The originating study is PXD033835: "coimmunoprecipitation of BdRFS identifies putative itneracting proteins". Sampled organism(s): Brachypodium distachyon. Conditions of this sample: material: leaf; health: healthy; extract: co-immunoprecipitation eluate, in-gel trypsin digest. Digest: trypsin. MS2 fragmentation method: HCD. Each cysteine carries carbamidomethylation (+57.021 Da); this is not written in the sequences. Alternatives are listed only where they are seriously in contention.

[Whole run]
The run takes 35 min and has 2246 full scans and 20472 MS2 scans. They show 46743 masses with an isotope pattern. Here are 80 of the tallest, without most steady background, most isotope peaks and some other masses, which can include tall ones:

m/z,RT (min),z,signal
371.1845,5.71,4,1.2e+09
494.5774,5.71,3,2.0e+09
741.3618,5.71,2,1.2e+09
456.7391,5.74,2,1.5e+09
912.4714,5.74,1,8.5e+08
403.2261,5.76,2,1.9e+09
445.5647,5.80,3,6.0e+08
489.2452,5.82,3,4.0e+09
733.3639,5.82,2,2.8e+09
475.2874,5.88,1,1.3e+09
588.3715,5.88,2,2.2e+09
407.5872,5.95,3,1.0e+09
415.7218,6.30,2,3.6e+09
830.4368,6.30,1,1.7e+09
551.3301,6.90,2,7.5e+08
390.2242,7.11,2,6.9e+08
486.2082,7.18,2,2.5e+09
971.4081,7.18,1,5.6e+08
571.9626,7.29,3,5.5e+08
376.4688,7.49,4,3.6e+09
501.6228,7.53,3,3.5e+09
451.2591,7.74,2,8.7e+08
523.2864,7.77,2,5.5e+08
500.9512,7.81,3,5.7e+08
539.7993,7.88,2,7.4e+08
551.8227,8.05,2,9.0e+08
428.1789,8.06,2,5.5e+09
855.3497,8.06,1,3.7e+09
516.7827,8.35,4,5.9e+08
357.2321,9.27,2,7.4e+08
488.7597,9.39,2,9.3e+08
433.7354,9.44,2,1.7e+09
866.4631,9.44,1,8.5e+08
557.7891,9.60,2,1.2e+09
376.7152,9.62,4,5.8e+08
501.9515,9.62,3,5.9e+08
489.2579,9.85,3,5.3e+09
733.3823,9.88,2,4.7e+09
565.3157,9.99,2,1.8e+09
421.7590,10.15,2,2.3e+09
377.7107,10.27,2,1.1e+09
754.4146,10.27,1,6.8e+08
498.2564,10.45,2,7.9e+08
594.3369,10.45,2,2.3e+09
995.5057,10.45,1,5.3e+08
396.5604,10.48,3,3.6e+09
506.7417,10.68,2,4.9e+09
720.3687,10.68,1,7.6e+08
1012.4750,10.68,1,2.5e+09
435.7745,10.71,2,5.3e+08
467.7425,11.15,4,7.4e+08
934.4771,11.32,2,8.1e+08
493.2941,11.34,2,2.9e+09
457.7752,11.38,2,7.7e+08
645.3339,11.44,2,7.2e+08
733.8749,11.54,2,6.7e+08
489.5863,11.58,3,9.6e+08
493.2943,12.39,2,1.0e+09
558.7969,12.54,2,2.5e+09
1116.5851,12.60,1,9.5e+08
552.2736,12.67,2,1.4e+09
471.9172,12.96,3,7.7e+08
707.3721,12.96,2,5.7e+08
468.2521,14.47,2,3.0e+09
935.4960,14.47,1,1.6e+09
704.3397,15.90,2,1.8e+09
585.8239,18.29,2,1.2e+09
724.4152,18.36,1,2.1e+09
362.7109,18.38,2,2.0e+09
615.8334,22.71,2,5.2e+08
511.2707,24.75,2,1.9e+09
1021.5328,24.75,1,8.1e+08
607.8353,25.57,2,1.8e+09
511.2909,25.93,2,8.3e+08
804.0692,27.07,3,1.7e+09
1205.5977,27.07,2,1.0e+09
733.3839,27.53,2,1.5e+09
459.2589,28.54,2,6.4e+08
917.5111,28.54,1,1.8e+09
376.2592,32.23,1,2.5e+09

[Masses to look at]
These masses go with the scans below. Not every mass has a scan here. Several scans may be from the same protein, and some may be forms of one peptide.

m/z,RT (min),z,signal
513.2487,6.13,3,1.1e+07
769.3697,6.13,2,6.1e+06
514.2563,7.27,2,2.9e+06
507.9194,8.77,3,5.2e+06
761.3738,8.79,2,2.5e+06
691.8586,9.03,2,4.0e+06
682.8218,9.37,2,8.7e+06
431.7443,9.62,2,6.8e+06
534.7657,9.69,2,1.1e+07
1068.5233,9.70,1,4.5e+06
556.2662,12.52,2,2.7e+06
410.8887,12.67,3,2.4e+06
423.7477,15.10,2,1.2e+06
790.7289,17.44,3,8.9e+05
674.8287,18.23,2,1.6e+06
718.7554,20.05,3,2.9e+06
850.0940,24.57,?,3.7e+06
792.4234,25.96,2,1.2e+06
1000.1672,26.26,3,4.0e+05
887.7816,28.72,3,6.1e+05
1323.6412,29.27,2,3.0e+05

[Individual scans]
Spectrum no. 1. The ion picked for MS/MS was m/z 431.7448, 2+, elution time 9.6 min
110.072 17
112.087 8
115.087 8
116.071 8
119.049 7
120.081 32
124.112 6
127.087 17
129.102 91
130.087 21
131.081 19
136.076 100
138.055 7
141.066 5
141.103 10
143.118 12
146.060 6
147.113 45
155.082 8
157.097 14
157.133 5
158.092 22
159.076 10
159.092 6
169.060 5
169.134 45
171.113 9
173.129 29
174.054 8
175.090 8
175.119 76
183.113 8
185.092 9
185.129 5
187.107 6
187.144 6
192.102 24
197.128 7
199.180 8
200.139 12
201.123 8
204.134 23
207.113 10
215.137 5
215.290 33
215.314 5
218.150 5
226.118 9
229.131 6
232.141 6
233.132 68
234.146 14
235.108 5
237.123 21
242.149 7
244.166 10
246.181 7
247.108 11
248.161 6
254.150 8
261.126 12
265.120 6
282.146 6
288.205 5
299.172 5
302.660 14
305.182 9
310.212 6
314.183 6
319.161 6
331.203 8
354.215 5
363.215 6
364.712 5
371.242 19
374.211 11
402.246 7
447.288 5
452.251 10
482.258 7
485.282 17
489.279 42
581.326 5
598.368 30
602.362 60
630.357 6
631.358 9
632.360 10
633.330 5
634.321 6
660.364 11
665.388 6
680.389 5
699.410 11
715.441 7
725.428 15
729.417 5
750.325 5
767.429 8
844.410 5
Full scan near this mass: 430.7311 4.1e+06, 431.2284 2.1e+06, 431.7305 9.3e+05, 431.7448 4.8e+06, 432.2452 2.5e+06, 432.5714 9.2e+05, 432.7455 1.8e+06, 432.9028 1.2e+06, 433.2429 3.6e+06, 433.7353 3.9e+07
Fragment matches: [(175.119, "y1 +R"), (232.141, "y2 +G"), (402.246, "y4 +AV"), (489.279, "y5 +S"), (602.362, "y6 +L"), (715.441, "y7 +I"), (261.126, "b2 +M(ox)I"), (374.211, "b3 +L"), (158.092, "y1-NH3"), (314.183, "y3-NH3"), (197.128, "b2-CH4SO"), (310.212, "b3-CH4SO"), (233.132, "a2"), (112.087, "imm(R-NH3)")]
ID: M(ox)ILSAVGR - 0.99
Source protein: alpha-glucan, water dikinase (LOC100827121, I1GYJ5)

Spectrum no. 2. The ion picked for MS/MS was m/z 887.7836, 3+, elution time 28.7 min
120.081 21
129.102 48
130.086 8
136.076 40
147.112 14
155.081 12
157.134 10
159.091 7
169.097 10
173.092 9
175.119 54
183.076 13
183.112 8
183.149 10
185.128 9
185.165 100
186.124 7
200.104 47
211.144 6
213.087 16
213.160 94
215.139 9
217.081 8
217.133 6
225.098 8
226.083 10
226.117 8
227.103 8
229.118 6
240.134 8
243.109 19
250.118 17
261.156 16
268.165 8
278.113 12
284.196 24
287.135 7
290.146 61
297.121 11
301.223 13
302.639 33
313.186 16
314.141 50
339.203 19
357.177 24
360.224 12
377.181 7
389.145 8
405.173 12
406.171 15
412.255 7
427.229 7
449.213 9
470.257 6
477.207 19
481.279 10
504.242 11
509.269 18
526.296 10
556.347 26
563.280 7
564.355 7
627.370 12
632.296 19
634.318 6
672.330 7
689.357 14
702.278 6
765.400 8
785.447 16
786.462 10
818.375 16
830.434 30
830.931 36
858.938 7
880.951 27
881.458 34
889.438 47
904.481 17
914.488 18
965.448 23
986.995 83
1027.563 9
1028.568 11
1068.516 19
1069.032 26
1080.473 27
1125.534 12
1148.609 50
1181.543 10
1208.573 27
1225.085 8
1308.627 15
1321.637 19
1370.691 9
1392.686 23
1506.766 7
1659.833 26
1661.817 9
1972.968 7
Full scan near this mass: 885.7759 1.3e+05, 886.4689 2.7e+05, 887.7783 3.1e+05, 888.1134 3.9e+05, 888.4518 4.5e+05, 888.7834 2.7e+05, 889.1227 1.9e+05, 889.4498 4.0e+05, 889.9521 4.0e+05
Fragment matches: [(175.119, "y1 +R"), (290.146, "y2 +D"), (405.173, "y3 +D"), (504.242, "y4 +V"), (632.296, "y5 +Q"), (818.375, "y6 +W"), (965.448, "y7 +F"), (1080.473, "y8 +D"), (1208.573, "y9 +K"), (1321.637, "y10 +I"), (1392.686, "y11 +A"), (1659.833, "y14 +PGL"), (830.434, "y14^2"), (880.951, "y15^2 +T"), (1972.968, "y17 +PD"), (986.995, "y17^2"), (1068.516, "y18^2 +Y"), (1125.534, "y19^2 +N"), (1225.085, "y21^2 +AQ"), (213.160, "b2 +VL"), (284.196, "b3 +A"), (412.255, "b4 +Q"), (526.296, "b5 +N"), (689.357, "b6 +Y"), (509.269, "b5-NH3"), (672.330, "b6-NH3"), (185.165, "a2"), (155.081, "int(PG)"), (157.134, "int(LA-CO)"), (185.128, "int(LA)"), (200.104, "int(AQ)"), (213.087, "int(PD)"), (217.081, "int(DT)"), (243.109, "int(QN)"), (250.118, "int(NY-CO)"), (268.165, "int(PGL)"), (278.113, "int(NY)"), (313.186, "int(LAQ)"), (339.203, "int(PGLA)"), (406.171, "int(QNY)"), (427.229, "int(LAQN)"), (477.207, "int(AQNY)"), (120.081, "imm(F)"), (136.076, "imm(Y)"), (159.091, "imm(W)"), (830.931, "y14^2 M+1"), (881.458, "y15^2 M+1")]
ID: VLAQNYPDTPGLAIKDFWQVDDR - 0.99
Source protein: TPM domain-containing protein (LOC100843127, I1IWB2)

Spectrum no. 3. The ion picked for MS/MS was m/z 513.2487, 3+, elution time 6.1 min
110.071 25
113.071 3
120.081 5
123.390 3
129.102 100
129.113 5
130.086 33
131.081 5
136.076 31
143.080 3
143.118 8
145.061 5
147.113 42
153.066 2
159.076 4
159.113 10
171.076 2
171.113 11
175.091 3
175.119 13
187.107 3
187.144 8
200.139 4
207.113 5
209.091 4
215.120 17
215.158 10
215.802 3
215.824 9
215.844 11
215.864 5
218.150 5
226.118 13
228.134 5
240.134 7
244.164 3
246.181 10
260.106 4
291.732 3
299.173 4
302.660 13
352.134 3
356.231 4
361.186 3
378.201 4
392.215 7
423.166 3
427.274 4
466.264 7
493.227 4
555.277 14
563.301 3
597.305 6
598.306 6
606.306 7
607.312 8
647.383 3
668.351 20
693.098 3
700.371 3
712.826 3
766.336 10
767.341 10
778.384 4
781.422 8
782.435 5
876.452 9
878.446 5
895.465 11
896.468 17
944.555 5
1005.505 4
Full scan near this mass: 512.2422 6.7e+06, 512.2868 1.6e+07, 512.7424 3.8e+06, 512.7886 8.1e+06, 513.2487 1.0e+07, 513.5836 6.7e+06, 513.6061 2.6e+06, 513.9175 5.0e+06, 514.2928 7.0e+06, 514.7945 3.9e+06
Fragment matches: [(147.113, "y1 +K"), (218.150, "y2 +A"), (392.215, "y4 +SS"), (555.277, "y5 +Y"), (876.452, "y8 +AHI"), (1005.505, "y9 +E"), (712.826, "y13^2"), (171.113, "b2 +LG"), (129.102, "y1-H2O"), (130.086, "y1-NH3"), (200.139, "y2-H2O"), (240.134, "b3-H2O"), (143.118, "a2"), (110.071, "imm(H)"), (136.076, "imm(Y)")]
ID: LGSM(ox)QEAHIYSSAK - 0.99
Source protein: Beta-galactosidase (BRADI_4g07990v3, A0A0Q3L2U5)
Probable second peptide in the scan: KNIAMGYVK [z=2] - y2 246.181, b3 356.231, y4 466.264, y5 597.305, y7 781.422, y8 895.465

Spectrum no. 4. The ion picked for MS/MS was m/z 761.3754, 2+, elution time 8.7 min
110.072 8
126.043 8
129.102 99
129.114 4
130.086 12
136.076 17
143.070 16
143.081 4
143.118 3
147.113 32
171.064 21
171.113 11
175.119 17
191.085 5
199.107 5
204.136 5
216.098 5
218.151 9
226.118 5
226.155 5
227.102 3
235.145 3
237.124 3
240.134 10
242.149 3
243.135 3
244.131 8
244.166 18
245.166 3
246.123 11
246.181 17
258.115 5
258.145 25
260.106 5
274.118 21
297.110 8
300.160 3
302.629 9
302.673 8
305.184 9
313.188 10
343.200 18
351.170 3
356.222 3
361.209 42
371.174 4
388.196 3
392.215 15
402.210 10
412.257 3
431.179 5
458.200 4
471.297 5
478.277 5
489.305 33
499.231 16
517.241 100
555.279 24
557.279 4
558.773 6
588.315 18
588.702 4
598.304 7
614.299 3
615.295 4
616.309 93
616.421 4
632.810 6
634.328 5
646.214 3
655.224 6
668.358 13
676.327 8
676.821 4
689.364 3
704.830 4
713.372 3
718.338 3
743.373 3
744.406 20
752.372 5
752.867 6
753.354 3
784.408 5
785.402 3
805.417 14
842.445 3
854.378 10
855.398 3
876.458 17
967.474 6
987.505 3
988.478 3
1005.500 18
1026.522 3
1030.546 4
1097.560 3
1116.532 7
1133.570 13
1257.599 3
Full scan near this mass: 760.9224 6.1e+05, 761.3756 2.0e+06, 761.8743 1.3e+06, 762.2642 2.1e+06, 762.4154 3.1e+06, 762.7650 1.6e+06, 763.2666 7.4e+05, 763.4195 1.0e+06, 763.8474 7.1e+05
Compared with scan 3, the neutral mass is about 15.99 Da lighter. Shared peaks include that scan's b2, y1, y2, y4, y5, y8 and y9. Moved by the same mass, divided by the ion's charge: that scan's y13^2 to 704.830.
Fragment matches: [(147.113, "y1 +K"), (218.151, "y2 +A"), (305.184, "y3 +S"), (392.215, "y4 +S"), (555.279, "y5 +Y"), (668.358, "y6 +I"), (805.417, "y7 +H"), (876.458, "y8 +A"), (1005.500, "y9 +E"), (1133.570, "y10 +Q"), (632.810, "y11^2 +M"), (676.327, "y12^2 +S"), (704.830, "y13^2 +G"), (171.113, "b2 +LG"), (258.145, "b3 +S"), (517.241, "b5 +MQ"), (854.378, "b8 +EAH"), (967.474, "b9 +I"), (129.102, "y1-H2O"), (130.086, "y1-NH3"), (987.505, "y9-H2O"), (988.478, "y9-NH3"), (1116.532, "y10-NH3"), (558.773, "y10-NH3^2"), (240.134, "b3-H2O"), (371.174, "b4-H2O"), (499.231, "b5-H2O"), (143.118, "a2"), (752.372, "parent-H2O^2"), (752.867, "parent-NH3^2"), (110.072, "imm(H)"), (136.076, "imm(Y)")]
ID: LGSMQEAHIYSSAK - 0.99
Source protein: Beta-galactosidase (BRADI_4g07990v3, A0A0Q3L2U5)

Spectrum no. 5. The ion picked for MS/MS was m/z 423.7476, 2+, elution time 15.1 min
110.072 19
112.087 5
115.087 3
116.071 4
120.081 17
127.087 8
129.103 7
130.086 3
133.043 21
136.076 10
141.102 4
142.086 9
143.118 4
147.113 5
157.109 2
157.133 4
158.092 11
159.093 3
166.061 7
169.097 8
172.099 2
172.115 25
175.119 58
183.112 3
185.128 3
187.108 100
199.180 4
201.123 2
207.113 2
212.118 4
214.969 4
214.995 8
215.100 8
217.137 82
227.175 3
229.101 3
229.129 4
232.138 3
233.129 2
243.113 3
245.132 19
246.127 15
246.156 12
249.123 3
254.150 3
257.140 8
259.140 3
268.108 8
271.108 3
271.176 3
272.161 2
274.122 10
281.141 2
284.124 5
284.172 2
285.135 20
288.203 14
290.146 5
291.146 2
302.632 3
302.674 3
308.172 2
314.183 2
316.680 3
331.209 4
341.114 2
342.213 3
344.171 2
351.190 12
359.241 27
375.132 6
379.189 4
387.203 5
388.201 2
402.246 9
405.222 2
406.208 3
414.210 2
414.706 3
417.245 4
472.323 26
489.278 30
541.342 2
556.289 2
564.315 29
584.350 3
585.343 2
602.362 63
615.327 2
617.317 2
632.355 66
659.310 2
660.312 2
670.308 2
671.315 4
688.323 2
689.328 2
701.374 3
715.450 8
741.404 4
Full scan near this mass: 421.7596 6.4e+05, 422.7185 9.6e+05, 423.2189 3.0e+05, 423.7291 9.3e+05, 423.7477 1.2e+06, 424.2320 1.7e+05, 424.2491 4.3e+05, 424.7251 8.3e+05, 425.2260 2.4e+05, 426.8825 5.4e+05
Relative to scan 1, this peptide measures about 15.99 Da lighter. The peaks in common include scan 1's y1, y2, y4, y5, y6 and y7. Shifted by that mass: scan 1's b2 to 245.132.
Fragment matches: [(175.119, "y1 +R"), (232.138, "y2 +G"), (331.209, "y3 +V"), (402.246, "y4 +A"), (489.278, "y5 +S"), (602.362, "y6 +L"), (715.450, "y7 +I"), (245.132, "b2 +MI"), (157.109, "y1-H2O"), (158.092, "y1-NH3"), (314.183, "y3-NH3"), (584.350, "y6-H2O"), (217.137, "a2"), (254.150, "int(LSA-H2O)"), (272.161, "int(LSA)"), (112.087, "imm(R-NH3)")]
ID: MILSAVGR - 0.99
Source protein: alpha-glucan, water dikinase (LOC100827121, I1GYJ5)

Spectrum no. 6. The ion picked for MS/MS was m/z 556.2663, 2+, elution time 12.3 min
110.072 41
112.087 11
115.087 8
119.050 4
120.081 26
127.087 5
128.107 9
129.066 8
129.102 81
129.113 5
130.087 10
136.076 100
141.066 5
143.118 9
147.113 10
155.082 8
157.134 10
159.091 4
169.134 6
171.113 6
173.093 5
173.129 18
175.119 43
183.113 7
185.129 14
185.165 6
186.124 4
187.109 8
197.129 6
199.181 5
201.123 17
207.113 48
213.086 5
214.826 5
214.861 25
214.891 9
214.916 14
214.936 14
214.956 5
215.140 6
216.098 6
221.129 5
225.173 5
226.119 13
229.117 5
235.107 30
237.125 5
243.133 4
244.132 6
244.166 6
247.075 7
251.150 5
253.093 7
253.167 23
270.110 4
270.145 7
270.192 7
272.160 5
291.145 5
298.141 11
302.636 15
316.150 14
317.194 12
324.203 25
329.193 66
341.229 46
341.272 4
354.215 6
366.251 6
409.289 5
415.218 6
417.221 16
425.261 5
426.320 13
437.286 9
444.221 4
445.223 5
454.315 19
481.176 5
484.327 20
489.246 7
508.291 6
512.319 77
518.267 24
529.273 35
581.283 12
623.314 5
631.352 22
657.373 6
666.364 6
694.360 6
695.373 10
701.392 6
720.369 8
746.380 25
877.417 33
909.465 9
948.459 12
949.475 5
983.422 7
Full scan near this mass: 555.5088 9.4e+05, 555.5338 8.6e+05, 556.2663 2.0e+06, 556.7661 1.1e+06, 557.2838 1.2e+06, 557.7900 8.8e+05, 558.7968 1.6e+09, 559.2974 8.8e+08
Fragment matches: [(175.119, "y1 +R"), (417.221, "y4 +GQG"), (518.267, "y5 +T"), (631.352, "y6 +L"), (746.380, "y7 +D"), (877.417, "y8 +M"), (948.459, "y9 +A"), (235.107, "b2 +YA"), (481.176, "b4 +MD"), (207.113, "a2"), (272.160, "int(LTG)"), (112.087, "imm(R-NH3)"), (129.113, "imm(R)"), (136.076, "imm(Y)")]
ID: YAMDLTGQGR - 0.99
Source protein: glucan endo-1,3-beta-D-glucosidase (LOC100843404, I1GPU7)

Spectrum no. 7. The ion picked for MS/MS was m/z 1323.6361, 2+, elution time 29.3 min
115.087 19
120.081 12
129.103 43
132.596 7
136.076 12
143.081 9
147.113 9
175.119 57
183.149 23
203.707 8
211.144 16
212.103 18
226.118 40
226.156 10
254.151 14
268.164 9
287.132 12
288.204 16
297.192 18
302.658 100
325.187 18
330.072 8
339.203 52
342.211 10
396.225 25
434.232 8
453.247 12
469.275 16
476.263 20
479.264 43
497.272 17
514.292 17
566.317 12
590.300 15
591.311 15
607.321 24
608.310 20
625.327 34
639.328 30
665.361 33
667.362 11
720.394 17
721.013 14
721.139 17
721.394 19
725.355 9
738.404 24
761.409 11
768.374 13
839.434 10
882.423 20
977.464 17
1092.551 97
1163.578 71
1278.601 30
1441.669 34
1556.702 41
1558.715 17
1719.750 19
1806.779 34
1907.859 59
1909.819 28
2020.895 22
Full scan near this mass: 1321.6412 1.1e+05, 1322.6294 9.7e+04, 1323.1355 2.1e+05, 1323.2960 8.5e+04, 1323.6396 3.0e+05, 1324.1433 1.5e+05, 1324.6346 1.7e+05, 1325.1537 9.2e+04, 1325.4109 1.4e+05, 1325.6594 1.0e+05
Fragment matches: [(175.119, "y1 +R"), (288.204, "y2 +L"), (476.263, "y4 +GM"), (639.328, "y5 +Y"), (768.374, "y6 +E"), (882.423, "y7 +N"), (1092.551, "y9 +PI"), (1163.578, "y10 +A"), (1278.601, "y11 +D"), (1441.669, "y12 +Y"), (1556.702, "y13 +D"), (1719.750, "y14 +Y"), (1806.779, "y15 +S"), (1907.859, "y16 +T"), (2020.895, "y17 +I"), (287.132, "b4"), (497.272, "b6 +PL"), (625.327, "b7 +Q"), (738.404, "b8 +I"), (212.103, "b3-H2O"), (479.264, "b6-H2O"), (607.321, "b7-H2O"), (608.310, "b7-NH3"), (720.394, "b8-H2O"), (721.394, "b8-NH3"), (469.275, "a6"), (183.149, "int(PL-CO)"), (211.144, "int(PL)"), (268.164, "int(GPL)"), (325.187, "int(PIN)"), (339.203, "int(PLQ)"), (396.225, "int(GPLQ)"), (136.076, "imm(Y)")]
ID: TAGGPLQITSYDYDAPINEYGMLR at M+1 - 0.99
Source protein: Beta-galactosidase (BRADI_4g07990v3, A0A0Q3L2U5)

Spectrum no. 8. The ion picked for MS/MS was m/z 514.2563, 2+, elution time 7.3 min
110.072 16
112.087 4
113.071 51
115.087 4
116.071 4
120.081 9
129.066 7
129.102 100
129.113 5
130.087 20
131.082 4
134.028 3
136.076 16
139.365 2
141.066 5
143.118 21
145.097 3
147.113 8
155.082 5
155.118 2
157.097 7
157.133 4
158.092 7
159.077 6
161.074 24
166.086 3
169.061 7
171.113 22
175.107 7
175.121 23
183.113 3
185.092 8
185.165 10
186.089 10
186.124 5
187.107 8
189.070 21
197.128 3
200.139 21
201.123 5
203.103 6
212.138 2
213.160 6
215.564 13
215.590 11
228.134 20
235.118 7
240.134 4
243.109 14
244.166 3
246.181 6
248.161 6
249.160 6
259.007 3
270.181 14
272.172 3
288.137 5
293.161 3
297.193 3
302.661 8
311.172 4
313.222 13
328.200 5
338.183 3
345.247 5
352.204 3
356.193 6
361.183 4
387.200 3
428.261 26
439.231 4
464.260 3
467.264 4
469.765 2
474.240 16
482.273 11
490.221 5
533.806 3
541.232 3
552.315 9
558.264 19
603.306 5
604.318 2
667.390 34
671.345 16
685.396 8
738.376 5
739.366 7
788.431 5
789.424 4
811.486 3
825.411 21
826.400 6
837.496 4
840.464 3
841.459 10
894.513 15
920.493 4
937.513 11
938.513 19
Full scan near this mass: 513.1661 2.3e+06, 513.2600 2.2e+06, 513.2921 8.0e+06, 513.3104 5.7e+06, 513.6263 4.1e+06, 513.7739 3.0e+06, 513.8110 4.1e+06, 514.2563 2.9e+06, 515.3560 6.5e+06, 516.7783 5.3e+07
Fragment matches: [(175.121, "y1 +R"), (338.183, "y2 +Y"), (439.231, "y3 +T"), (552.315, "y4 +I"), (738.376, "y6 +AD"), (825.411, "y7 +S"), (203.103, "b2 +TT"), (158.092, "y1-NH3"), (361.183, "y6-NH3^2"), (185.092, "b2-H2O"), (175.107, "a2"), (112.087, "imm(R-NH3)"), (129.113, "imm(R)"), (136.076, "imm(Y)")]
ID: TTSADITYR - 0.90
Source protein: alpha-glucan, water dikinase (LOC100827121, I1GYJ5)

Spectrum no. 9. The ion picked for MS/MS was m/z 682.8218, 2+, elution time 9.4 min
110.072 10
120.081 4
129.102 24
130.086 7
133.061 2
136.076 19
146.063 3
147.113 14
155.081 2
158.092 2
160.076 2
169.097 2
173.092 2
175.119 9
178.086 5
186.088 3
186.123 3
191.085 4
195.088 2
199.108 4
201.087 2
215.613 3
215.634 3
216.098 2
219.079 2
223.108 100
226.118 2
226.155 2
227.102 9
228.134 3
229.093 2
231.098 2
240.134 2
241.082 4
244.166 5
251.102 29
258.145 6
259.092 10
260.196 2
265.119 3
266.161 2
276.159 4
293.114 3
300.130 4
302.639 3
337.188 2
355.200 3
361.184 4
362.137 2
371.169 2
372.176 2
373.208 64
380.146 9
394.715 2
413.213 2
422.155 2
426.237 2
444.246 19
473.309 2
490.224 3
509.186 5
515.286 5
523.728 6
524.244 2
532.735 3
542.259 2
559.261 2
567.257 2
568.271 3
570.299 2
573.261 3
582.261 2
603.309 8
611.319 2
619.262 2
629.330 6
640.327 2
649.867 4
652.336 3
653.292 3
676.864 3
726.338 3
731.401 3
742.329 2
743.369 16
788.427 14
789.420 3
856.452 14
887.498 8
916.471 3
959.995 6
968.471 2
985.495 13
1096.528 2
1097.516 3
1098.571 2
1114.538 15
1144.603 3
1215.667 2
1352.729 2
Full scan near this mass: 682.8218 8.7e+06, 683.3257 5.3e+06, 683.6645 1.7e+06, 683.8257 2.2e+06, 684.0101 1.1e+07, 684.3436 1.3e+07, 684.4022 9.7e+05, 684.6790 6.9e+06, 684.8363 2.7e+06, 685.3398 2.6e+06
Fragment matches: [(147.113, "y1 +K"), (276.159, "y2 +E"), (373.208, "y3 +P"), (444.246, "y4 +A"), (515.286, "y5 +A"), (629.330, "y6 +N"), (743.369, "y7 +N"), (856.452, "y8 +L"), (985.495, "y9 +E"), (1114.538, "y10 +E"), (251.102, "b2 +SY"), (380.146, "b3 +E"), (509.186, "b4 +E"), (129.102, "y1-H2O"), (130.086, "y1-NH3"), (258.145, "y2-H2O"), (355.200, "y3-H2O"), (426.237, "y4-H2O"), (611.319, "y6-H2O"), (726.338, "y7-NH3"), (968.471, "y9-NH3"), (1096.528, "y10-H2O"), (1097.516, "y10-NH3"), (362.137, "b3-H2O"), (223.108, "a2"), (158.092, "int(NA-CO)"), (169.097, "int(AP)"), (186.088, "int(NA)"), (199.108, "int(PE-CO)"), (227.102, "int(PE)"), (228.134, "int(LN)"), (229.093, "int(NN)"), (231.098, "int(EE-CO)"), (240.134, "int(AAP)"), (241.082, "int(EE-H2O)"), (259.092, "int(EE)"), (265.119, "int(YE-CO)"), (293.114, "int(YE)"), (300.130, "int(NNA)"), (371.169, "int(NNAA)"), (372.176, "int(EEL)"), (413.213, "int(LNNA)"), (422.155, "int(YEE)"), (136.076, "imm(Y)")]
ID: SYEELNNAAPEK - 0.99
Source protein: alpha-glucan, water dikinase (LOC100827121, I1GYJ5)

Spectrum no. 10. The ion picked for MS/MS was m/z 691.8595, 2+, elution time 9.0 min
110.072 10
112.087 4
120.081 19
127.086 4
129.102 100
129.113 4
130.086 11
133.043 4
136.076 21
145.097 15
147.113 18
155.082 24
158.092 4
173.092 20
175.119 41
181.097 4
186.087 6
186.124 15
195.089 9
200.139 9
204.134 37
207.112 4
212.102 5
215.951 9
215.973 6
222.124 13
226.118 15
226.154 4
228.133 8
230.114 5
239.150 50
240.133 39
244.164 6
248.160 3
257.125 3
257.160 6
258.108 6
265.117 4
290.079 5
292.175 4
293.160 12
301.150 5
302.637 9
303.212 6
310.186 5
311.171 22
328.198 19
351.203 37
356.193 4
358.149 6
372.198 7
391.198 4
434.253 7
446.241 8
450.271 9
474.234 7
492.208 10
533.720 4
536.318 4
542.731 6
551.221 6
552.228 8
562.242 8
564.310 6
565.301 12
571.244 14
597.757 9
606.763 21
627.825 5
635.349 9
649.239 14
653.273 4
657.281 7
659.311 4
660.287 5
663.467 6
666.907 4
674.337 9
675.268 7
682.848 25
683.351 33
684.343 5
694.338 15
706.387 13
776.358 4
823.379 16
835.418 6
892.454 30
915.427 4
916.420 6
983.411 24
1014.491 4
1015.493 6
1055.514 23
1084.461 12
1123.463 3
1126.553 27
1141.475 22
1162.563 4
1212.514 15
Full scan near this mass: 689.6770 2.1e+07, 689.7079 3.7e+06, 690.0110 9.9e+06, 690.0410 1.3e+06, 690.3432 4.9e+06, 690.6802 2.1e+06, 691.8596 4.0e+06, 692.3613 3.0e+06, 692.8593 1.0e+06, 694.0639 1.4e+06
Fragment matches: none
ID: unknown

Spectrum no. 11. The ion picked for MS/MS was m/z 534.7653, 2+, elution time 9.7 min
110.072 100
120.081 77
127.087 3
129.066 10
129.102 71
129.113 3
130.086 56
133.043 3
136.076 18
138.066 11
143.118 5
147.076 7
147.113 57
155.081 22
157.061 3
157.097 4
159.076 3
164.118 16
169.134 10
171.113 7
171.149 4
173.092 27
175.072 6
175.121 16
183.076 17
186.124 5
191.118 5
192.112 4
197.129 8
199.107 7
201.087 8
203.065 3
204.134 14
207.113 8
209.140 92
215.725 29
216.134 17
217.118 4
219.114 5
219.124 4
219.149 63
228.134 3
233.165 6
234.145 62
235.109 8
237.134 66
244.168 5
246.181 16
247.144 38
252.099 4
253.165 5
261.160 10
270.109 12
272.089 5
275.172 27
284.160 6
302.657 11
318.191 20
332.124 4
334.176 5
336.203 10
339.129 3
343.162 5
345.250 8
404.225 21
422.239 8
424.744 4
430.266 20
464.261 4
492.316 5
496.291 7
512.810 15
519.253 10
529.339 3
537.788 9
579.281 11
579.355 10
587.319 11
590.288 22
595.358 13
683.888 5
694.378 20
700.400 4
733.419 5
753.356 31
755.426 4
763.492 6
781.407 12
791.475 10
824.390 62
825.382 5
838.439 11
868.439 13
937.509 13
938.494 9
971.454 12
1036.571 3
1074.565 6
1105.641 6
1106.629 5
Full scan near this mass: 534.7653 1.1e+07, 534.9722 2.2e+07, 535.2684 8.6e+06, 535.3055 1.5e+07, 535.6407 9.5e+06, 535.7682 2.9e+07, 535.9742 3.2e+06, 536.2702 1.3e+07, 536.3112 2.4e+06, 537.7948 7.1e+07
Fragment matches: [(147.113, "y1 +K"), (246.181, "y2 +V"), (345.250, "y3 +V"), (492.316, "y4 +F"), (579.355, "y5 +S"), (694.378, "y6 +D"), (781.407, "y7 +S"), (868.439, "y8 +S"), (201.087, "b2 +EA"), (129.102, "y1-H2O"), (130.086, "y1-NH3"), (183.076, "b2-H2O"), (270.109, "b3-H2O"), (173.092, "a2"), (334.176, "int(SFV)"), (120.081, "imm(F)")]
ID: EASSDSFVVK - 0.99
Source protein: 2-C-methyl-D-erythritol 4-phosphate cytidylyltransferase, chloroplastic (LOC100829889, I1HU38)

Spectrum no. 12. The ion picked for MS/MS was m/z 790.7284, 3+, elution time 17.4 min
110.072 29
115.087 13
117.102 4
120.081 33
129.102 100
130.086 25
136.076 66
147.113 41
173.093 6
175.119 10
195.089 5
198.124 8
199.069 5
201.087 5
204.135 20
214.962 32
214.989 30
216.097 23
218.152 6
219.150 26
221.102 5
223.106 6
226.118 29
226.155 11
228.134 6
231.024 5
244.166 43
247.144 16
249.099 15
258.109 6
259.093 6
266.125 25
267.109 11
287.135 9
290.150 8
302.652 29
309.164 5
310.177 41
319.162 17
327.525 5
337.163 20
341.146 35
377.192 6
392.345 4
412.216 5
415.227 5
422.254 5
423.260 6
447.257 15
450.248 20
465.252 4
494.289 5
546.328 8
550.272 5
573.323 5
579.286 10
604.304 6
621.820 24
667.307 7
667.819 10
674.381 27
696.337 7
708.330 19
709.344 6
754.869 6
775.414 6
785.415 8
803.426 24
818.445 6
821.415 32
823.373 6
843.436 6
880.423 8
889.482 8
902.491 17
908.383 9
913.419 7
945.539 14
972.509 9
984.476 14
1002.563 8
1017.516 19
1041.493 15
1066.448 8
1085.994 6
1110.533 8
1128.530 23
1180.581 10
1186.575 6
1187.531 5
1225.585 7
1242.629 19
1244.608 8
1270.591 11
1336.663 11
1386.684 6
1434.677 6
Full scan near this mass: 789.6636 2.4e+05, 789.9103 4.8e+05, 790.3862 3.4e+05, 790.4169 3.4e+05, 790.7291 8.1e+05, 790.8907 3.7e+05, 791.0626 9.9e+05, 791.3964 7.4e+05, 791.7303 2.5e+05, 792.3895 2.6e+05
Fragment matches: [(147.113, "y1 +K"), (204.135, "y2 +G"), (319.162, "y3 +D"), (447.257, "y4 +K"), (546.328, "y5 +V"), (674.381, "y7 +GA"), (803.426, "y8 +E"), (902.491, "y9 +V"), (1017.516, "y10 +D"), (1242.629, "y12 +PQ"), (621.820, "y12^2"), (1386.684, "y14 +GS"), (266.125, "b3 +AGH"), (337.163, "b4 +A"), (450.248, "b5 +I"), (579.286, "b6 +E"), (290.150, "b6^2"), (708.330, "b7 +E"), (821.415, "b8 +L"), (984.476, "b9 +Y"), (1041.493, "b10 +G"), (1128.530, "b11 +S"), (1225.585, "b12 +P"), (129.102, "y1-H2O"), (130.086, "y1-NH3"), (785.415, "y8-H2O"), (1110.533, "b11-H2O"), (422.254, "a5"), (195.089, "int(GH)"), (198.124, "int(PQ-CO)"), (226.118, "int(PQ)"), (228.134, "int(GAV)"), (258.109, "int(EGA)"), (259.093, "int(EE)"), (341.146, "int(PQD)"), (110.072, "imm(H)"), (136.076, "imm(Y)")]
ID: AGHAIEELYGSPQDVEGAVKDGK - 0.99
Source protein: alpha-glucan, water dikinase (LOC100827121, I1GYJ5)

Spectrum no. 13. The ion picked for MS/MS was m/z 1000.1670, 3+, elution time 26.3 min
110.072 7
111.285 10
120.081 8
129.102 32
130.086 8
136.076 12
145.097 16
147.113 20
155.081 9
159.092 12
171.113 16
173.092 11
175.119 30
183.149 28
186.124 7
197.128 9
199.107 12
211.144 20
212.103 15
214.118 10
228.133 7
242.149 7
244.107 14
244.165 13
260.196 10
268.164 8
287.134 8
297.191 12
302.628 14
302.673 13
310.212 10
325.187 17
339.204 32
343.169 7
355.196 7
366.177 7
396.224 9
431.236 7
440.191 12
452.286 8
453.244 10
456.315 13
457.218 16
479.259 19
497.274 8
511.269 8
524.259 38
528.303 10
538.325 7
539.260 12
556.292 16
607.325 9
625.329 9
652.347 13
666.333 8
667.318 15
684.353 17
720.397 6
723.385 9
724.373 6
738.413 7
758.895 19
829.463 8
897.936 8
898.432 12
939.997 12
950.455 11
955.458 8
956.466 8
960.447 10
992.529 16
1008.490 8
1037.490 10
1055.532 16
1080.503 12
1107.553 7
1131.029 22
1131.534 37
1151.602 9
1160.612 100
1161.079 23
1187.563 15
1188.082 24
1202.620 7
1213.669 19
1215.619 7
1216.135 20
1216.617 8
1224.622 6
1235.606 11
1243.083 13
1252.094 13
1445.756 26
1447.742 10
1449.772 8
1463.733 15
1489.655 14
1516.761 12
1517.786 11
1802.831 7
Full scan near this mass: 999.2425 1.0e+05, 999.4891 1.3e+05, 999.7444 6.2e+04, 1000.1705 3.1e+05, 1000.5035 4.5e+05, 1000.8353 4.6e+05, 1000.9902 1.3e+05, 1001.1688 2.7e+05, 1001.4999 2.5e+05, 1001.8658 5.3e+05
Fragment matches: [(147.113, "y1 +K"), (244.165, "y2 +P"), (829.463, "y7"), (992.529, "y8 +Y"), (1235.606, "y10 +NE"), (1445.756, "y12 +PI"), (723.385, "y12^2"), (758.895, "y13^2 +A"), (897.936, "y15^2 +YD"), (955.458, "y16^2 +D"), (1080.503, "y18^2 +SY"), (1131.029, "y19^2 +T"), (1187.563, "y20^2 +I"), (173.092, "b2 +TA"), (287.134, "b4 +GG"), (497.274, "b6 +PL"), (625.329, "b7 +Q"), (738.413, "b8 +I"), (129.102, "y1-H2O"), (130.086, "y1-NH3"), (355.196, "y3-NH3"), (666.333, "y11-NH3^2"), (1243.083, "y21-NH3^2"), (155.081, "b2-H2O"), (212.103, "b3-H2O"), (366.177, "b5-H2O"), (479.259, "b6-H2O"), (607.325, "b7-H2O"), (720.397, "b8-H2O"), (145.097, "a2"), (268.164, "int(GPL)"), (325.187, "int(PIN)"), (339.204, "int(PLQ)"), (396.224, "int(GPLQ)"), (452.286, "int(PLQI)"), (136.076, "imm(Y)"), (898.432, "y15^2 M+1"), (1131.534, "y19^2 M+1")]
ID: TAGGPLQITSYDYDAPINEYGMLRQPK - 0.99
Source protein: Beta-galactosidase (BRADI_4g07990v3, A0A0Q3L2U5)

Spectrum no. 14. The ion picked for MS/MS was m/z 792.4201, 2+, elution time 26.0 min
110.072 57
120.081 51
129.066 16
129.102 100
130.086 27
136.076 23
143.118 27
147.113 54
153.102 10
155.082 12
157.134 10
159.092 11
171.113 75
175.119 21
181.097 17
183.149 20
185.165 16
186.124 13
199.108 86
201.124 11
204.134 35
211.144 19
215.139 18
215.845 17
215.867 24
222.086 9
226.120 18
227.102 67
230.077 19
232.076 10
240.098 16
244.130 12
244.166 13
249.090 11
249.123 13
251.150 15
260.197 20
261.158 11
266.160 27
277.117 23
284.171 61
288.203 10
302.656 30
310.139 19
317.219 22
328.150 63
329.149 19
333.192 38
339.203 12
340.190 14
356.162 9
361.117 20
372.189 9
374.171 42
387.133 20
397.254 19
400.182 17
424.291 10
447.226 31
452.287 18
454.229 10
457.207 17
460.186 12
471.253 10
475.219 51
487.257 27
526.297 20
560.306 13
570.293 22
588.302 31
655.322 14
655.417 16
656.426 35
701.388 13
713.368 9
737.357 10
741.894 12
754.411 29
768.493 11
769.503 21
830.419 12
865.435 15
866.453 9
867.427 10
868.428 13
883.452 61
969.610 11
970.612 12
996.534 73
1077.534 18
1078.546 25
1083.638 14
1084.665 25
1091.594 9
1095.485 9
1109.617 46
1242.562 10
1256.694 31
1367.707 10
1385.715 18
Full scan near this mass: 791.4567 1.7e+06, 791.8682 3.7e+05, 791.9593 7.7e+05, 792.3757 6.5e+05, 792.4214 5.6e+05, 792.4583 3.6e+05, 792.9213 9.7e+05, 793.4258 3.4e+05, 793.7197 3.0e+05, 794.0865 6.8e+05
Fragment matches: [(147.113, "y1 +K"), (284.171, "y2 +H"), (397.254, "y3 +L"), (526.297, "y4 +E"), (754.411, "y6 +VE"), (883.452, "y7 +E"), (996.534, "y8 +L"), (1109.617, "y9 +L"), (1256.694, "y10 +F"), (1385.715, "y11 +E"), (741.894, "y12^2 +P"), (199.108, "b2 +TP"), (328.150, "b3 +E"), (475.219, "b4 +F"), (588.302, "b5 +L"), (701.388, "b6 +L"), (830.419, "b7 +E"), (129.102, "y1-H2O"), (130.086, "y1-NH3"), (266.160, "y2-H2O"), (865.435, "y7-H2O"), (1367.707, "y11-H2O"), (181.097, "b2-H2O"), (310.139, "b3-H2O"), (457.207, "b4-H2O"), (570.293, "b5-H2O"), (171.113, "a2"), (447.226, "a4"), (560.306, "a5"), (227.102, "int(PE)"), (249.123, "int(EF-CO)"), (251.150, "int(LH)"), (261.158, "int(FL)"), (277.117, "int(EF)"), (356.162, "int(PEF-H2O)"), (374.171, "int(PEF)"), (487.257, "int(PEFL)"), (110.072, "imm(H)"), (120.081, "imm(F)")]
ID: TPEFLLEVEELHK - 0.99
Source protein: ATP-dependent Clp protease proteolytic subunit (clpP, B3TN74)

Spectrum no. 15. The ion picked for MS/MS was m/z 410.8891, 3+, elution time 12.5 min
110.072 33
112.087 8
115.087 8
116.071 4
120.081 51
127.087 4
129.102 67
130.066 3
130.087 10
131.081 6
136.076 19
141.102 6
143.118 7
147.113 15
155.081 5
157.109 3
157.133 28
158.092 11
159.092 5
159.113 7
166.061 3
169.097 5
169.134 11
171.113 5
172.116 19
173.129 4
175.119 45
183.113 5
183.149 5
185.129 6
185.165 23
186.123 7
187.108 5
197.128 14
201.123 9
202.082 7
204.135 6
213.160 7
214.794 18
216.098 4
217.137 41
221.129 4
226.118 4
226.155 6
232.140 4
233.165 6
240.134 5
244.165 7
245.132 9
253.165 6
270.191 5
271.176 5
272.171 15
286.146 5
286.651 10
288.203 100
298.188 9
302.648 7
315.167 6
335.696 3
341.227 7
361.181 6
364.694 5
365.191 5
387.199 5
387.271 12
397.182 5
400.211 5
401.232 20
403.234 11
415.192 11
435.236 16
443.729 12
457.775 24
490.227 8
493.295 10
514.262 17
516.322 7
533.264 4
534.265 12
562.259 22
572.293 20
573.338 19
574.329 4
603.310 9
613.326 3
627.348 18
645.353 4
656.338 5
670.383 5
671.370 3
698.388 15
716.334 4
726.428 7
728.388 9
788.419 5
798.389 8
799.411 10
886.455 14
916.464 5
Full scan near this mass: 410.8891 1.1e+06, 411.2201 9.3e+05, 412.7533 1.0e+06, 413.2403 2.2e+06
Fragment matches: [(175.119, "y1 +R"), (272.171, "y2 +P"), (435.236, "y3 +Y"), (572.293, "y4 +H"), (286.651, "y4^2"), (671.370, "y5 +V"), (728.388, "y6 +G"), (364.694, "y6^2"), (799.411, "y7 +A"), (400.211, "y7^2"), (886.455, "y8 +S"), (443.729, "y8^2"), (245.132, "b2 +ML"), (157.109, "y1-H2O"), (158.092, "y1-NH3"), (217.137, "a2"), (216.098, "int(SAG)"), (315.167, "int(VSAG)"), (365.191, "int(AGVH)"), (110.072, "imm(H)"), (112.087, "imm(R-NH3)"), (136.076, "imm(Y)")]
ID: MLVSAGVHYPR at M+1 - 0.99
Source protein: Beta-galactosidase (BRADI_4g07990v3, A0A0Q3L2U5)

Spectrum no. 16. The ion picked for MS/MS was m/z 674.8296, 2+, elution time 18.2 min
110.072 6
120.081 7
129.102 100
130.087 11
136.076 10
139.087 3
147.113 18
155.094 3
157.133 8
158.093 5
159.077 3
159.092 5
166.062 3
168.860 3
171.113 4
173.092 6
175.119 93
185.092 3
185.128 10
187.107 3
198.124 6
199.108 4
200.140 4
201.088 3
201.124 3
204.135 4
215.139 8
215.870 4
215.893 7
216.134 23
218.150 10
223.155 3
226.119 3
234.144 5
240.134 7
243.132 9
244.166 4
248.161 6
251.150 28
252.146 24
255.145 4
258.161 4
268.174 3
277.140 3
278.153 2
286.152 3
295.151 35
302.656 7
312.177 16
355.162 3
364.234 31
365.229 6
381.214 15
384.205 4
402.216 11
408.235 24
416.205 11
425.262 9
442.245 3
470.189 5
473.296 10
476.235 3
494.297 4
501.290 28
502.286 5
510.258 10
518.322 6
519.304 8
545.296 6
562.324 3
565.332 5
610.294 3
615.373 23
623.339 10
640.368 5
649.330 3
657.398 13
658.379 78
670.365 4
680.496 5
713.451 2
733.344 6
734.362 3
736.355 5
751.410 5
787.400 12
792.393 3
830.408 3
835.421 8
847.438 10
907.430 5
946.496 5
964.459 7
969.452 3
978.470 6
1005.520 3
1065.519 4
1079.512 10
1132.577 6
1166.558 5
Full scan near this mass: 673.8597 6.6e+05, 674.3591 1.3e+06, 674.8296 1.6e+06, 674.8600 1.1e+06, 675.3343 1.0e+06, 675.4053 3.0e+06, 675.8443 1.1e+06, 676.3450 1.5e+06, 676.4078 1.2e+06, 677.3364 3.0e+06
Fragment matches: [(147.113, "y1 +K"), (218.150, "y2 +A"), (381.214, "y3 +Y"), (494.297, "y4 +L"), (565.332, "y5 +A"), (751.410, "y6 +W"), (240.134, "b2 +(pyro)-QK"), (355.162, "b3 +D"), (470.189, "b4 +D"), (129.102, "y1-H2O"), (130.087, "y1-NH3"), (200.140, "y2-H2O"), (201.124, "y2-NH3"), (136.076, "imm(Y)"), (159.092, "imm(W)")]
ID: (pyro)-QKDDQWALYAK - 0.90
Source protein: alpha-glucan, water dikinase (LOC100827121, I1GYJ5)

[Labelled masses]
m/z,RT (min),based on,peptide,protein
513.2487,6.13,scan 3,LGSM(ox)QEAHIYSSAK,Beta-galactosidase (A0A0Q3L2U5)
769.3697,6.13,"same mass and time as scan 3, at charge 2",LGSM(ox)QEAHIYSSAK,Beta-galactosidase (A0A0Q3L2U5)
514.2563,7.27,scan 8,TTSADITYR,"alpha-glucan, water dikinase (I1GYJ5)"
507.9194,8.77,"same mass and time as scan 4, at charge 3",LGSMQEAHIYSSAK,Beta-galactosidase (A0A0Q3L2U5)
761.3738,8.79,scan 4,LGSMQEAHIYSSAK,Beta-galactosidase (A0A0Q3L2U5)
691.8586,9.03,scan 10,unknown,-
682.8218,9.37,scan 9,SYEELNNAAPEK,"alpha-glucan, water dikinase (I1GYJ5)"
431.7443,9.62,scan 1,M(ox)ILSAVGR,"alpha-glucan, water dikinase (I1GYJ5)"
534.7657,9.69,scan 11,EASSDSFVVK,"2-C-methyl-D-erythritol 4-phosphate cytidylyltransferase, chloroplastic (I1HU38)"
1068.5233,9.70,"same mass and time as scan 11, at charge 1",EASSDSFVVK,"2-C-methyl-D-erythritol 4-phosphate cytidylyltransferase, chloroplastic (I1HU38)"
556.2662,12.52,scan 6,YAMDLTGQGR,"glucan endo-1,3-beta-D-glucosidase (I1GPU7)"
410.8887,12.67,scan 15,MLVSAGVHYPR at M+1,Beta-galactosidase (A0A0Q3L2U5)
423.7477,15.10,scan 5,MILSAVGR,"alpha-glucan, water dikinase (I1GYJ5)"
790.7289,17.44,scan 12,AGHAIEELYGSPQDVEGAVKDGK,"alpha-glucan, water dikinase (I1GYJ5)"
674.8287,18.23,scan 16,(pyro)-QKDDQWALYAK,"alpha-glucan, water dikinase (I1GYJ5)"
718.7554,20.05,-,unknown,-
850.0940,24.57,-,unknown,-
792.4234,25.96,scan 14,TPEFLLEVEELHK,clpP
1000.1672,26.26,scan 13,TAGGPLQITSYDYDAPINEYGMLRQPK,Beta-galactosidase (A0A0Q3L2U5)
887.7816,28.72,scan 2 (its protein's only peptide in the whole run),VLAQNYPDTPGLAIKDFWQVDDR,TPM domain-containing protein (I1IWB2) (rests on one peptide)
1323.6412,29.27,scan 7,TAGGPLQITSYDYDAPINEYGMLR at M+1,Beta-galactosidase (A0A0Q3L2U5)

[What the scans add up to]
- Scans 1, 5, 8, 9, 12 and 16: 5 peptides of alpha-glucan, water dikinase (LOC100827121, I1GYJ5). These scans cover residues 642-649, 862-873, 911-921, 1093-1101 and 1423-1445 of its 1455 residues.
- Scans 3, 4, 7, 13 and 15: 4 peptides of Beta-galactosidase (BRADI_4g07990v3, A0A0Q3L2U5). These scans cover residues 95-105, 355-381 and 411-424 of its 936 residues.